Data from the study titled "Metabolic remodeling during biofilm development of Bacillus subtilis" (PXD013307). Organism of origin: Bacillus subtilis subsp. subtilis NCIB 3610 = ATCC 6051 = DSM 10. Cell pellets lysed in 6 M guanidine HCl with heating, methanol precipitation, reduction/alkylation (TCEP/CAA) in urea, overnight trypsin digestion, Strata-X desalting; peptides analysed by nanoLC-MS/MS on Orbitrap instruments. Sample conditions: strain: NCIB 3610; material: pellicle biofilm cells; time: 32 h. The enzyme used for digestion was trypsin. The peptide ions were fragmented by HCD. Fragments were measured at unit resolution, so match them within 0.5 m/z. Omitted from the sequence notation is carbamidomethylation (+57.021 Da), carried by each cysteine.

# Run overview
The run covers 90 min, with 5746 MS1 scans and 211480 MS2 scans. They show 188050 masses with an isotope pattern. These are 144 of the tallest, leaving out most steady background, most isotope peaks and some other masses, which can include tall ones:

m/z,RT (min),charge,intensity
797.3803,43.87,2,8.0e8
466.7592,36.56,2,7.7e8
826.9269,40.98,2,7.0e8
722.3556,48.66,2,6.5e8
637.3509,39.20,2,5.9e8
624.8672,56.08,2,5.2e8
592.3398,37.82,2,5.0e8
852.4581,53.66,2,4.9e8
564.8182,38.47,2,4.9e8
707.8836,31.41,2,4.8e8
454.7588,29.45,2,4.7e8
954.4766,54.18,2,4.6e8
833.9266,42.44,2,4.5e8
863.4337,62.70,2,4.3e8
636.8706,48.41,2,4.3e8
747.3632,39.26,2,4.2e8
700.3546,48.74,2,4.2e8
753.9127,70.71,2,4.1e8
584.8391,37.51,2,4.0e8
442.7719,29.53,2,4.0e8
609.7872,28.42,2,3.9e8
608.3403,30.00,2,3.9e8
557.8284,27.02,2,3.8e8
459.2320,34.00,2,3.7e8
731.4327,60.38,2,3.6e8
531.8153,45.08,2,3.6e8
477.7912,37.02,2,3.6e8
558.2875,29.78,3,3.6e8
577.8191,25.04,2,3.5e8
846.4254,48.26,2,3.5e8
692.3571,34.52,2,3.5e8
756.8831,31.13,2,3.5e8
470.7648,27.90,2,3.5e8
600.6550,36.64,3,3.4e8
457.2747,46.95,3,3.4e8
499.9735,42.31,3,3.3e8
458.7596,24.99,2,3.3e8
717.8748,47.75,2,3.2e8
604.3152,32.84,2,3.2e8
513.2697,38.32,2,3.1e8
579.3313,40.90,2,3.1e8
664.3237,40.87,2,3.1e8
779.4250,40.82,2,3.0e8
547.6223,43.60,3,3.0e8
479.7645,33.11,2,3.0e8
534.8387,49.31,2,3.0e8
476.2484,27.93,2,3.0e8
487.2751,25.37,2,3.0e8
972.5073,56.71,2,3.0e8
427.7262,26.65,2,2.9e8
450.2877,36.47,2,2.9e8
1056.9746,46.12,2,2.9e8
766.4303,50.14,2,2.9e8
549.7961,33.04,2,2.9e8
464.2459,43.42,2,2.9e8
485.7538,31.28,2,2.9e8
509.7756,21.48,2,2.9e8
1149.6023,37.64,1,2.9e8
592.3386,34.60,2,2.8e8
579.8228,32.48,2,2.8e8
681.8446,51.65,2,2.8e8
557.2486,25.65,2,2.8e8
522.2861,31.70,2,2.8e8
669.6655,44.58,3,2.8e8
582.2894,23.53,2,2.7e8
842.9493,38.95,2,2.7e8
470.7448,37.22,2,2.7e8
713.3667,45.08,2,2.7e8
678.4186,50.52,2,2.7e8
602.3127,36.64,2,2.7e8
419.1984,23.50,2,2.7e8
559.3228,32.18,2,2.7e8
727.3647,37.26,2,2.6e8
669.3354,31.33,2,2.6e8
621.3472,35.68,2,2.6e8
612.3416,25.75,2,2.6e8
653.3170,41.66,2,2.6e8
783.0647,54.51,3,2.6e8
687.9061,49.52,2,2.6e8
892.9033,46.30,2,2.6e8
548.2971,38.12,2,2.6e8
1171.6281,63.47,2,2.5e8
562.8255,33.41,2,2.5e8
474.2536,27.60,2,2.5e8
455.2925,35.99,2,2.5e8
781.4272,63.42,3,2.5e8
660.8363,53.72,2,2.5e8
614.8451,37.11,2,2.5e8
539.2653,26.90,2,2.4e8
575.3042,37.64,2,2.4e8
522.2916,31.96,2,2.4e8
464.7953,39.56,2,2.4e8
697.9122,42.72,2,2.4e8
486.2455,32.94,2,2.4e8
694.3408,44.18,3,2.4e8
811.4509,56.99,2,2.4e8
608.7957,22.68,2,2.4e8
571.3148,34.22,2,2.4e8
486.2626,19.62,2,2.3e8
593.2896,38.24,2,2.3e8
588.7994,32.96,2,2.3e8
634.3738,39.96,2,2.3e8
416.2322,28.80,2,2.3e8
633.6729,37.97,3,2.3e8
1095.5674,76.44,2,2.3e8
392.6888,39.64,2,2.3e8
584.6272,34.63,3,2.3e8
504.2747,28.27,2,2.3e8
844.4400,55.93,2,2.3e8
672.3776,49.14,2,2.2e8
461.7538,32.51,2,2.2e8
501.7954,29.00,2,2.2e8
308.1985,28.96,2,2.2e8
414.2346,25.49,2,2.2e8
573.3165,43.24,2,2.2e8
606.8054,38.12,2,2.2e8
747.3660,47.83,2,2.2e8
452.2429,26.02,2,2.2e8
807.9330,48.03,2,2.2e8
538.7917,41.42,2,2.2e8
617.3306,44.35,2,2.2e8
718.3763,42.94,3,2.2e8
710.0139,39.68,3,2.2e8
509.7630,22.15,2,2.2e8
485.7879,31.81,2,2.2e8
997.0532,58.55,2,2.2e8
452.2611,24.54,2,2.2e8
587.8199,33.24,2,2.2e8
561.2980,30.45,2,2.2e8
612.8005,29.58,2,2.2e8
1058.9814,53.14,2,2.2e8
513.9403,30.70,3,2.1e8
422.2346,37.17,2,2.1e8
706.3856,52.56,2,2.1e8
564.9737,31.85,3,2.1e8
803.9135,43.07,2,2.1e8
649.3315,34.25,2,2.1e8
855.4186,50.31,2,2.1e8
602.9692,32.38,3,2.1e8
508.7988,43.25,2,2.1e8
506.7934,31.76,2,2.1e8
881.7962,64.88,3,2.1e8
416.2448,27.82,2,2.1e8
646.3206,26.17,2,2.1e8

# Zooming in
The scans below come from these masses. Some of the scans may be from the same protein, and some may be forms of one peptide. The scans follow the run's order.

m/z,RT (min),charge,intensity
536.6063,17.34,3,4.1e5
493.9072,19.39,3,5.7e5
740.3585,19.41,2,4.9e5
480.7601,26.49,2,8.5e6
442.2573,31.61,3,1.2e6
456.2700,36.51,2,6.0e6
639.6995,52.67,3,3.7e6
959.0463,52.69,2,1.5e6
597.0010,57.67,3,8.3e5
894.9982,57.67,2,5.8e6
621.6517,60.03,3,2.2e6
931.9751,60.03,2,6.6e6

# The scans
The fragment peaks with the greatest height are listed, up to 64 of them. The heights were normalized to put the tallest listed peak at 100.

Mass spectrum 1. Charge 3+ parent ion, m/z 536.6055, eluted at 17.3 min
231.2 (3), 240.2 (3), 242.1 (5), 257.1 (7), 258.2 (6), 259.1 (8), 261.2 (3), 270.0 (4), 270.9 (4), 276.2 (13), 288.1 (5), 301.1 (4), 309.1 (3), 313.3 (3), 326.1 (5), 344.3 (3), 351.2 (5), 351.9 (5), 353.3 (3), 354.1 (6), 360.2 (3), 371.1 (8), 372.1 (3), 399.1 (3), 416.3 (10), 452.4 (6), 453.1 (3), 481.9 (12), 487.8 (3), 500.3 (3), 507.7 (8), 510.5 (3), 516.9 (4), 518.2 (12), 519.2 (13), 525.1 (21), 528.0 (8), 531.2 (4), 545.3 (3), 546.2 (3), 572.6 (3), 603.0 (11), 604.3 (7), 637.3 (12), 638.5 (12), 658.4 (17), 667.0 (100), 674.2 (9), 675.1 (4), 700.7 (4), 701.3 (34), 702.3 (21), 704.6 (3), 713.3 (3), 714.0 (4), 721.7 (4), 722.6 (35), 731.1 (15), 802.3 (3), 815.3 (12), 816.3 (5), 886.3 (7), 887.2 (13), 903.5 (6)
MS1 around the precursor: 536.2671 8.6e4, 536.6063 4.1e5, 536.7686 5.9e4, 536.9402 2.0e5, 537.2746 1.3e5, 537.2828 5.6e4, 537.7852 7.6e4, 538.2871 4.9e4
Peptide matches:
1. FQGNEETKEEIRK (prob. 0.99)
From: Putative teichuronic acid biosynthesis glycosyltransferase TuaC (tuaC, O32272)
Identified fragments: b2-NH3 (259.1); b2 (276.2); y3 (416.3); y7++ (452.4); y8++ (516.9); y4 (545.3); y11++ (667.0); y5 (674.2); y5 isotope (675.1); y12++ (731.1); y7 (903.5)

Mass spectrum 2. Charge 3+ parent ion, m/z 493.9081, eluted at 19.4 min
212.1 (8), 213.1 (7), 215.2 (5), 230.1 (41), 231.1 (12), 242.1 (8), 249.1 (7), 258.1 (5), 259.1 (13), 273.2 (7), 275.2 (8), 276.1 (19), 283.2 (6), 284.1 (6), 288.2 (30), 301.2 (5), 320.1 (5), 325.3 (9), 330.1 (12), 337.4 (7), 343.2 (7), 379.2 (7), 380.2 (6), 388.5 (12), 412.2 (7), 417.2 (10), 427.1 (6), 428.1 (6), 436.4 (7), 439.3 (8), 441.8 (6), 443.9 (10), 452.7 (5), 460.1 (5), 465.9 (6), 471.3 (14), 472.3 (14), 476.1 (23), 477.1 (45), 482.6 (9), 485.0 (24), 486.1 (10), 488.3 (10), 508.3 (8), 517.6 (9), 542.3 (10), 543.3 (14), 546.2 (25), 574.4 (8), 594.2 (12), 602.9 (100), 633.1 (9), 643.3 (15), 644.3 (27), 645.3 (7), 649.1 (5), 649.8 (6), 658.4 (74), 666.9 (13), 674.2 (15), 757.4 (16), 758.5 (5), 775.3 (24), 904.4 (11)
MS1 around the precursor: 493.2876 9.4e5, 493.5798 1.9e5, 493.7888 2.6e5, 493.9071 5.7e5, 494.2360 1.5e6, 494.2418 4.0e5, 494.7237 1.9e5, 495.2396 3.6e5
Against scan 1, the neutral mass is about 128.09 Da lighter. Shared peaks include that scan's b2. Shifted by that mass, divided by the ion's charge: that scan's y3 to 288.2 (y2 here), y4 to 417.2 (y3 here), y5 to 546.2 (y4 here), y7 to 775.3 (y6 here), y7++ to 388.5 (y6++ here).
Peptide matches:
1. FQGNEETKEEIR (prob. 0.99)
From: Putative teichuronic acid biosynthesis glycosyltransferase TuaC (tuaC, O32272)
Identified fragments: b2-H2O (258.1); y6+++ or b2-NH3 (259.1); b2 (276.1); y2 (288.2); y6++ (388.5); y3 (417.2); y7++ (452.7); y8-H2O++ (508.3); y4 (546.2); y9++ (574.4); y10++ (602.9); b11-H2O++ (644.3); y11++ (666.9); y6-H2O (757.4); y6-H2O isotope (758.5); y6 (775.3); y7 (904.4)

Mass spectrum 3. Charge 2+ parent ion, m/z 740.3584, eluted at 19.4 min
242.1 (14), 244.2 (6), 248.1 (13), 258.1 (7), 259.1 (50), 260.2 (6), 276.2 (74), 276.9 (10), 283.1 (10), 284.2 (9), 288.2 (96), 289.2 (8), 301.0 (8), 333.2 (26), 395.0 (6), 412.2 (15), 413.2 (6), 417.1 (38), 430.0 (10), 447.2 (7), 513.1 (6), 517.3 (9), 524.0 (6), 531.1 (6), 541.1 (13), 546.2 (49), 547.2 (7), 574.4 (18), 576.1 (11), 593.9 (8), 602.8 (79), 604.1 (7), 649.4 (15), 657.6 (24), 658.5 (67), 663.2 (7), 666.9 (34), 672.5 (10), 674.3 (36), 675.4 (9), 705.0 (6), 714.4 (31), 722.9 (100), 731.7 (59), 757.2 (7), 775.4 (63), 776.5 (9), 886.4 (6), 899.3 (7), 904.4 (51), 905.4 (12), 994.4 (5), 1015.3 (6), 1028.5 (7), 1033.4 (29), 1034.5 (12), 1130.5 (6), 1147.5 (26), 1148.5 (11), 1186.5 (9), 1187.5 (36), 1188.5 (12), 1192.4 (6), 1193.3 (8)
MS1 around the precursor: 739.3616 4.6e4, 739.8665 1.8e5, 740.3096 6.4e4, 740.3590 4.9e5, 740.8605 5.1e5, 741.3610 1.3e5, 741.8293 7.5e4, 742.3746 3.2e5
The same neutral mass as scan 2, at another charge and at about the same time. The peaks in common include that scan's y2, y3, y4, y6, y7, y9++, y10++ and y11++.
Peptide matches:
1. FQGNEETKEEIR (prob. 0.99)
From: Putative teichuronic acid biosynthesis glycosyltransferase TuaC (tuaC, O32272)
Identified fragments: a2 (248.1); b2-H2O (258.1); b2-NH3 (259.1); b2 (276.2); y2 (288.2); b3 (333.2); y3 (417.1); b4-NH3 (430.0); b4 (447.2); y8++ (517.3); y4 (546.2); y4 isotope (547.2); y9++ (574.4); b5 (576.1); y10-H2O++ (593.9); y10++ (602.8); y11++ (666.9); y5 (674.3); y5 isotope (675.4); parent-H2O++ (731.7); y6 (775.4); y6 isotope (776.5); y7-H2O (886.4); y7 (904.4); y7 isotope (905.4); y8 (1033.4); y8 isotope (1034.5); y9-NH3 (1130.5); y9 (1147.5); y9 isotope (1148.5); y10-H2O (1186.5); b10 (1192.4)

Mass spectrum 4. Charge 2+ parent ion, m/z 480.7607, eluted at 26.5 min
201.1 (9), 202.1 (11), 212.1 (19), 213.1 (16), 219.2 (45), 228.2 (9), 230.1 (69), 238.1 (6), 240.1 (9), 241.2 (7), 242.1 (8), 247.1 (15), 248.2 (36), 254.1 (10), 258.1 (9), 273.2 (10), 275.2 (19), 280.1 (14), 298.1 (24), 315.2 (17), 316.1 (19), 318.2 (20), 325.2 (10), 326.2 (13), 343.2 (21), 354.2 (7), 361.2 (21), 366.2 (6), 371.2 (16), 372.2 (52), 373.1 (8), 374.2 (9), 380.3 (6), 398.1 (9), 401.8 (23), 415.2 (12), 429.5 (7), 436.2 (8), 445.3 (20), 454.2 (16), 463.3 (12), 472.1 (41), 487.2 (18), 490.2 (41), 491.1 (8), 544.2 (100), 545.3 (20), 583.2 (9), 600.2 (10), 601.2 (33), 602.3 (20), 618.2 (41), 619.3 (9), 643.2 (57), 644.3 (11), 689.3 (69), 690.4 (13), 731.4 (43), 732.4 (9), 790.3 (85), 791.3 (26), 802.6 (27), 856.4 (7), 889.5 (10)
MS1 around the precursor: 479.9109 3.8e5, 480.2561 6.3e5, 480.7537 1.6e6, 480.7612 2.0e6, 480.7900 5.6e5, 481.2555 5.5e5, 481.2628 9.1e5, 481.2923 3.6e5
Peptide matches:
1. AVFVGDGPAK (prob. 0.99)
From: Putative teichuronic acid biosynthesis glycosyltransferase TuaC (tuaC, O32272)
Identified fragments: y2-NH3 (201.1); y3-NH3 (298.1); y3 (315.2); b3 (318.2); y4-H2O (354.2); y4 (372.2); y4 isotope (373.1); y9++ (445.3); parent-H2O++ (472.1); y5 (487.2); y6 (544.2); y6 isotope (545.3); y7 (643.2); y7 isotope (644.3); y8 (790.3); y8 isotope (791.3); y9 (889.5)

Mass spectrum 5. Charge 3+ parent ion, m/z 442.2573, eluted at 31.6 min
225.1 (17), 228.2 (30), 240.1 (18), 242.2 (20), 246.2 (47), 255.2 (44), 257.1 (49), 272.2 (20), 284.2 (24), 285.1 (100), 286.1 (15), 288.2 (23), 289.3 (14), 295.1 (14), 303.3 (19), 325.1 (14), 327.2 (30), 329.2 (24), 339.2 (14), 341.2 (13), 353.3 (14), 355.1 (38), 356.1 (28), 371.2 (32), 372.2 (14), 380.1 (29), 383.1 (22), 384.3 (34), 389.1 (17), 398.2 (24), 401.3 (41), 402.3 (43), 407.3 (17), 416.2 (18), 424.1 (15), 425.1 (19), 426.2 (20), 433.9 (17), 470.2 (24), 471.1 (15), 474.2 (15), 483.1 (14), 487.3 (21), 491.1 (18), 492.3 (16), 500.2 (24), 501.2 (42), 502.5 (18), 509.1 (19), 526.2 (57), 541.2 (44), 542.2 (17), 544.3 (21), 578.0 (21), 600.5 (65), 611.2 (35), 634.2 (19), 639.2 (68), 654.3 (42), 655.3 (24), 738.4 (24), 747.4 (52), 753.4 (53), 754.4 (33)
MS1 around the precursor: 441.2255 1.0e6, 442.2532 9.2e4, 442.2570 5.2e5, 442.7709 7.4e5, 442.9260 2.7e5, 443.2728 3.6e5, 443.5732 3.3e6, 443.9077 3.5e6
Peptide matches:
1. AVGSASVVLAVSHK (prob. 0.90)
From: Putative teichuronic acid biosynthesis glycosyltransferase TuaC (tuaC, O32272)
Identified fragments: b3 (228.2); y2 (284.2); y8+++ (285.1); y3 (371.2); y4 (470.2); y5 (541.2); y5 isotope (542.2); y12++ (578.0); y6 (654.3); y6 isotope (655.3); y7 (753.4); y7 isotope (754.4)

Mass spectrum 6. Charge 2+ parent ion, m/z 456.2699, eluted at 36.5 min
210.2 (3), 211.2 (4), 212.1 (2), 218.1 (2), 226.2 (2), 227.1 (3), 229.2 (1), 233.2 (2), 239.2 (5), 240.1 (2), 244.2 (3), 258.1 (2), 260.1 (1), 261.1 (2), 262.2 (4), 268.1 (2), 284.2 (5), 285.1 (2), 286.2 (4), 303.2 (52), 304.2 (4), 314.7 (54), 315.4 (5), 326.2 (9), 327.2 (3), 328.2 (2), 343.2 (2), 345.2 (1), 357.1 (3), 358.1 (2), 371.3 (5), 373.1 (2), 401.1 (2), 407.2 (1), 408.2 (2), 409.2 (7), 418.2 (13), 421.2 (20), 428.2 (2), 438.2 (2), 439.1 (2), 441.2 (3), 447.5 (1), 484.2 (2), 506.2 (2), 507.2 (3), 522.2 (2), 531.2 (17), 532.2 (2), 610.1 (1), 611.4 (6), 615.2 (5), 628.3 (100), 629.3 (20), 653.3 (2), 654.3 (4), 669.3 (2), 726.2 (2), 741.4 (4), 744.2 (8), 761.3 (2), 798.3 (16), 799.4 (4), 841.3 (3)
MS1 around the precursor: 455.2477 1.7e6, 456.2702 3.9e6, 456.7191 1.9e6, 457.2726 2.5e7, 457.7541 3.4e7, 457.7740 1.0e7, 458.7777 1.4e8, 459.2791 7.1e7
Peptide matches:
1. LGLPLDQR (prob. 0.99)
From: Putative teichuronic acid biosynthesis glycosyltransferase TuaC (tuaC, O32272)
Identified fragments: b3 (284.2); y2-NH3 (286.2); y2 (303.2); y5++ (314.7); y3-NH3 (401.1); y3 (418.2); y4 (531.2); y4 isotope (532.2); y5 (628.3); y5 isotope (629.3); y6 (741.4); y7 (798.3); y7 isotope (799.4)

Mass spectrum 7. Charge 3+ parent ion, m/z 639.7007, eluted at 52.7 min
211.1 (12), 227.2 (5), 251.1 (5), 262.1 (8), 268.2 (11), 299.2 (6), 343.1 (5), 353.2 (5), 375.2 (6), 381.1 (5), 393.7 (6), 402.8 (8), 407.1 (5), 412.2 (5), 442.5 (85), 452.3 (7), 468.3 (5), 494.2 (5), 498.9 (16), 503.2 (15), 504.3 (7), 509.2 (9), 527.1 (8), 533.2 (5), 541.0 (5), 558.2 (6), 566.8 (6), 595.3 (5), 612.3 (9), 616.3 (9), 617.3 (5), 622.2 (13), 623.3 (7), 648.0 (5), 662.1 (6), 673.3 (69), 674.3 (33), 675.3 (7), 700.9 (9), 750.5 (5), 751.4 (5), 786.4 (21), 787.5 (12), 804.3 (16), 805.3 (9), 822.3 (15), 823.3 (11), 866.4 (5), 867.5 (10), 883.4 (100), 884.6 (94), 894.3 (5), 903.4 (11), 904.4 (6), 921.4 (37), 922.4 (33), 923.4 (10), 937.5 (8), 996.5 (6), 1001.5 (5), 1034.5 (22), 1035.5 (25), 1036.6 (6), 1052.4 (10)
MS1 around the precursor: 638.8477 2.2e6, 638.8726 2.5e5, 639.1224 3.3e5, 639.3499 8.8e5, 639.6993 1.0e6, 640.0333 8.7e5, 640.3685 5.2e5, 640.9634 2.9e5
Peptide matches:
1. KLSGFDSSVLPIGIQLSR (prob. 0.99)
From: Putative teichuronic acid biosynthesis glycosyltransferase TuaC (tuaC, O32272)
Identified fragments: y2 (262.1); y3 (375.2); y7++ (393.7); y8++ (442.5); y9++ (498.9); y4 (503.2); y4 isotope (504.3); b10-NH3++ or b10-H2O++ (509.2); b5 (533.2); y5 (616.3); y6 (673.3); y6 isotope (674.3); y7 (786.4); y7 isotope (787.5); b8-H2O (804.3); b8 (822.3); y8-NH3 (866.4); y8 (883.4); b9-H2O (903.4); b9-H2O isotope (904.4); b9 (921.4); y9 (996.5); b10 (1034.5)

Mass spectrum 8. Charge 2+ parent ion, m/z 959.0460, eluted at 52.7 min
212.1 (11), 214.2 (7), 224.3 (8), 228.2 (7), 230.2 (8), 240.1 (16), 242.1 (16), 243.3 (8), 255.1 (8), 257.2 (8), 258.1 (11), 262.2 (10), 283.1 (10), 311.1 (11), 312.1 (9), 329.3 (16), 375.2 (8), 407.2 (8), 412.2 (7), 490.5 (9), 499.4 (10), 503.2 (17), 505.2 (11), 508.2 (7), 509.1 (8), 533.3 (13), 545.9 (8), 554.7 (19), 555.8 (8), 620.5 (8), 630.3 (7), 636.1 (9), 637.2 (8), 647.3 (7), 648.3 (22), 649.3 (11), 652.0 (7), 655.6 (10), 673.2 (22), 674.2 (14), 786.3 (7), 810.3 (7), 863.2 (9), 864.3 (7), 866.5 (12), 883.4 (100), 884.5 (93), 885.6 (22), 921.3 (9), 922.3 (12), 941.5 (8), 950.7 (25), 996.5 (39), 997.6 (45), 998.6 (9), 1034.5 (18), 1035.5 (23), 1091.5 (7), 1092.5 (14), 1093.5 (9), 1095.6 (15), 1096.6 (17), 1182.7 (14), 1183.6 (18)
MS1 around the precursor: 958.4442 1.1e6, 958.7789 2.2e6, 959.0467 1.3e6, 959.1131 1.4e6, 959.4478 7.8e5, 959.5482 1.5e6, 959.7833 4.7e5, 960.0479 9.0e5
The same neutral mass as scan 7, in a different charge state and at about the same time. The peaks in common include scan 7's b9, b10, y2, y3, y4, y6, y8 and y9.
Peptide matches:
1. KLSGFDSSVLPIGIQLSR (prob. 0.99)
From: Putative teichuronic acid biosynthesis glycosyltransferase TuaC (tuaC, O32272)
Identified fragments: a2 (214.2); b2-H2O (224.3); b2 (242.1); y2 (262.2); b3-H2O (311.1); b3 (329.3); y3 (375.2); y4 (503.2); a5 (505.2); b5 (533.3); b6-H2O (630.3); b6 (648.3); b6 isotope (649.3); y6 (673.2); y8-NH3 (866.5); y8 (883.4); b9 (921.3); y9 (996.5); b10 (1034.5); y10 (1095.6); y11 (1182.7)

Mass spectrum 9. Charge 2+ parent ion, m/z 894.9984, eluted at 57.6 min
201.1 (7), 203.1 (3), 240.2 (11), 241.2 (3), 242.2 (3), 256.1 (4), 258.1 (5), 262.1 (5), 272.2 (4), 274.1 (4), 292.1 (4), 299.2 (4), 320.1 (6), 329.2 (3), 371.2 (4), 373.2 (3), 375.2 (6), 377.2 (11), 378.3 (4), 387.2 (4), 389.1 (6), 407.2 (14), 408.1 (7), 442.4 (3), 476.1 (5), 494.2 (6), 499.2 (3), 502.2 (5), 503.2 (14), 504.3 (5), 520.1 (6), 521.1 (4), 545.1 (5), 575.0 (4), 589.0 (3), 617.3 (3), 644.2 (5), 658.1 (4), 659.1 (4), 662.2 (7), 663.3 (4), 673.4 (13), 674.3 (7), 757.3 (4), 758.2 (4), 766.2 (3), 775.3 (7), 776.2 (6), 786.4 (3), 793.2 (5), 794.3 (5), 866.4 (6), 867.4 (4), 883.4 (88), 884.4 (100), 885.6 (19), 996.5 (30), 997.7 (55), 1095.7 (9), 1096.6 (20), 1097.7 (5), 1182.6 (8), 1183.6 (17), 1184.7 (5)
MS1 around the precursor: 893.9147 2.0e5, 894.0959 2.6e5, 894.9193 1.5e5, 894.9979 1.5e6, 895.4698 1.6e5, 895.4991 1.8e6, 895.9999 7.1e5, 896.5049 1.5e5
Relative to scan 8, the neutral mass is about 128.10 Da lighter. Shared peaks include that scan's y2, y3, y4, y6, y8, y9, y10 and y11. Shifted by that mass: scan 8's b3 to 201.1 (b2 here), b6 to 520.1 (b5 here).
Peptide matches:
1. LSGFDSSVLPIGIQLSR (prob. 0.99)
From: Putative teichuronic acid biosynthesis glycosyltransferase TuaC (tuaC, O32272)
Identified fragments: b2 (201.1); b3-H2O (240.2); b3 (258.1); y2 (262.1); y3 (375.2); a4 (377.2); b4-H2O (387.2); b5-H2O (502.2); y4 (503.2); y4 isotope (504.3); b5 (520.1); y6 (673.4); y6 isotope (674.3); b8-H2O (775.3); y7 (786.4); y8-NH3 (866.4); y8-NH3 isotope (867.4); y8 (883.4); y9 (996.5); y10 (1095.7); y11 (1182.6)

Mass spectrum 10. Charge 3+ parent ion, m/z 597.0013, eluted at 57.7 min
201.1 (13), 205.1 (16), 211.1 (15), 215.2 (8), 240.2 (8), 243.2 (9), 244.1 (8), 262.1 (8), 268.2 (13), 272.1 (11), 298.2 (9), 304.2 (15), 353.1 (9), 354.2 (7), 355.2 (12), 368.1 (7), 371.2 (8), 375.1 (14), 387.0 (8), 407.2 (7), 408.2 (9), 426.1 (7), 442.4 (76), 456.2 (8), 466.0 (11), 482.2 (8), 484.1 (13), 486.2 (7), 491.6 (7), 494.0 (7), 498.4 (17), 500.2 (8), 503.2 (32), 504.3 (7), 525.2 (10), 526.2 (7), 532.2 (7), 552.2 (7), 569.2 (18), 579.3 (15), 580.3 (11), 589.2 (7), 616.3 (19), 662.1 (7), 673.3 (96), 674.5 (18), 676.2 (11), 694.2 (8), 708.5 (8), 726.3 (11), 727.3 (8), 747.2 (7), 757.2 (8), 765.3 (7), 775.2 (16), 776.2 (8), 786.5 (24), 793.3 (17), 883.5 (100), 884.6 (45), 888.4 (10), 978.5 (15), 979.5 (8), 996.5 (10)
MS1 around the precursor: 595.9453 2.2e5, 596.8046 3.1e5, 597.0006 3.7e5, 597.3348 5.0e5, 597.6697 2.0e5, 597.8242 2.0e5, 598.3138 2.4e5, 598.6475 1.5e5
The same neutral mass as scan 9, in a different charge state and at about the same time. Shared peaks include scan 9's b2, y2, y3, y4, y6, y7, y8 and y9.
Peptide matches:
1. LSGFDSSVLPIGIQLSR (prob. 0.99)
From: Putative teichuronic acid biosynthesis glycosyltransferase TuaC (tuaC, O32272)
Identified fragments: b2 (201.1); y2 (262.1); y3 (375.1); y8++ (442.4); y4-NH3 (486.2); y4 (503.2); y4 isotope (504.3); b6-H2O (589.2); y5 (616.3); y6 (673.3); y6 isotope (674.5); b7-H2O (676.2); b7 (694.2); y7 (786.5); b8 (793.3); y8 (883.5); y8 isotope (884.6); b9-H2O (888.4); y9 (996.5)

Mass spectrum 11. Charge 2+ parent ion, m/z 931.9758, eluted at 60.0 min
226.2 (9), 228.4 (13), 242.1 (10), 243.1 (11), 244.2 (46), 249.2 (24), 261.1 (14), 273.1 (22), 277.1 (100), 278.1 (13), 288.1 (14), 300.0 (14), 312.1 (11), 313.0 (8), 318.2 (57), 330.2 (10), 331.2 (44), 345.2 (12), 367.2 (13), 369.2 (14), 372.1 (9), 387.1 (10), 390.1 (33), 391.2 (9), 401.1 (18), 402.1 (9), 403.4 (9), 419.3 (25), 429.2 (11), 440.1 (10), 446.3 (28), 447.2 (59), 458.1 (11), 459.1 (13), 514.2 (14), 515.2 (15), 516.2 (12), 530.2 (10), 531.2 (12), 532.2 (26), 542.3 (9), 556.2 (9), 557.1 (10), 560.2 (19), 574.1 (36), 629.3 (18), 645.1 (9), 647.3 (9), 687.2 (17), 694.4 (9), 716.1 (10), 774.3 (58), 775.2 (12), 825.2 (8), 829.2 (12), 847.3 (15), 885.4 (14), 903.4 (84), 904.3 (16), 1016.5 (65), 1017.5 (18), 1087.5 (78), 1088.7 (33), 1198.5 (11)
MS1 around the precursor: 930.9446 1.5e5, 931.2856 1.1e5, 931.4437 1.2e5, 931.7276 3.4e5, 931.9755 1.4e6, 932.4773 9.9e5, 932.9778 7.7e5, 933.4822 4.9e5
Peptide matches:
1. GIFELSEAIESLQDSPK (prob. 0.99)
From: Putative teichuronic acid biosynthesis glycosyltransferase TuaC (tuaC, O32272)
Identified fragments: y2 (244.2); b3-H2O (300.0); b3 (318.2); y3 (331.2); b4-H2O or y4-NH3 (429.2); y4 (446.3); b4 (447.2); a5 (532.2); b5-H2O (542.3); y5-H2O (556.2); b5 (560.2); y5 (574.1); b6-H2O (629.3); b6 (647.3); y6 (687.2); y7 (774.3); y7 isotope (775.2); b8 (847.3); y8-H2O (885.4); y8 (903.4); y8 isotope (904.3); y9 (1016.5); y9 isotope (1017.5); y10 (1087.5); y10 isotope (1088.7); y11-H2O (1198.5)

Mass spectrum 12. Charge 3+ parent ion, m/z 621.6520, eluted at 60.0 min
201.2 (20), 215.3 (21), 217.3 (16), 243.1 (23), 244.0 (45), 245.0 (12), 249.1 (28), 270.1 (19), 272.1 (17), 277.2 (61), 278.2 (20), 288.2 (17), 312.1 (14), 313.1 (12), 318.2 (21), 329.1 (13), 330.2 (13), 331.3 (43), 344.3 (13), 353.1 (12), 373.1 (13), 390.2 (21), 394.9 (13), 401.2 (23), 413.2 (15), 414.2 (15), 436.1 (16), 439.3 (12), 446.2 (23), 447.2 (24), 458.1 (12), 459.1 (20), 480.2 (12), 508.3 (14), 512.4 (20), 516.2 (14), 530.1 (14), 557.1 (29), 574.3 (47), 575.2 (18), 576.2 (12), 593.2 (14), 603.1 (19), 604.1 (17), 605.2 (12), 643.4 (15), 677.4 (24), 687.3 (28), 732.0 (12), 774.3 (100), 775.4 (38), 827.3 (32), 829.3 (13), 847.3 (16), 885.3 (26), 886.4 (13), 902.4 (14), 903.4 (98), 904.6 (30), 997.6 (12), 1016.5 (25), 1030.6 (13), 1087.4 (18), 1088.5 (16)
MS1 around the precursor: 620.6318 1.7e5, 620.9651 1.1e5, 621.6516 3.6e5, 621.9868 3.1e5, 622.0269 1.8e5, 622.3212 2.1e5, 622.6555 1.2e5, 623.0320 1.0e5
Same neutral mass as scan 11, at another charge and at about the same time. Shared peaks include scan 11's y2, y3, y4, y5, y6, y7, y9 and y10.
Peptide matches:
1. GIFELSEAIESLQDSPK (prob. 0.99)
From: Putative teichuronic acid biosynthesis glycosyltransferase TuaC (tuaC, O32272)
Identified fragments: y2 (244.0); b3 (318.2); y3 (331.3); y6++ (344.3); y4 (446.2); b4 (447.2); y5 (574.3); y5 isotope (575.2); y6 (687.3); y7 (774.3); y7 isotope (775.4); b8 or y15++ (847.3); y8 or y16++ (903.4); y9 (1016.5); y10 (1087.4); y10 isotope (1088.5)

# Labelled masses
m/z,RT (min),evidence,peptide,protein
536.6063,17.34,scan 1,FQGNEETKEEIRK,tuaC
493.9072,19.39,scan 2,FQGNEETKEEIR,tuaC
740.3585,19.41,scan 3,FQGNEETKEEIR,tuaC
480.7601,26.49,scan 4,AVFVGDGPAK,tuaC
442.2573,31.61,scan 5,AVGSASVVLAVSHK,tuaC
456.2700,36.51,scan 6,LGLPLDQR,tuaC
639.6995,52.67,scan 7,KLSGFDSSVLPIGIQLSR,tuaC
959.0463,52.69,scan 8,KLSGFDSSVLPIGIQLSR,tuaC
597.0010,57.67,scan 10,LSGFDSSVLPIGIQLSR,tuaC
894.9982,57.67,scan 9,LSGFDSSVLPIGIQLSR,tuaC
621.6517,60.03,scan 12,GIFELSEAIESLQDSPK,tuaC
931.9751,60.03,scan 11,GIFELSEAIESLQDSPK,tuaC

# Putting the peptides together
- Scans 1, 2, 3, 4, 5, 6, 7, 8, 9, 10, 11 and 12: 8 peptides of Putative teichuronic acid biosynthesis glycosyltransferase TuaC (tuaC, O32272). These scans cover residues 161-174, 181-211, 213-220 and 233-259 of its 389 residues.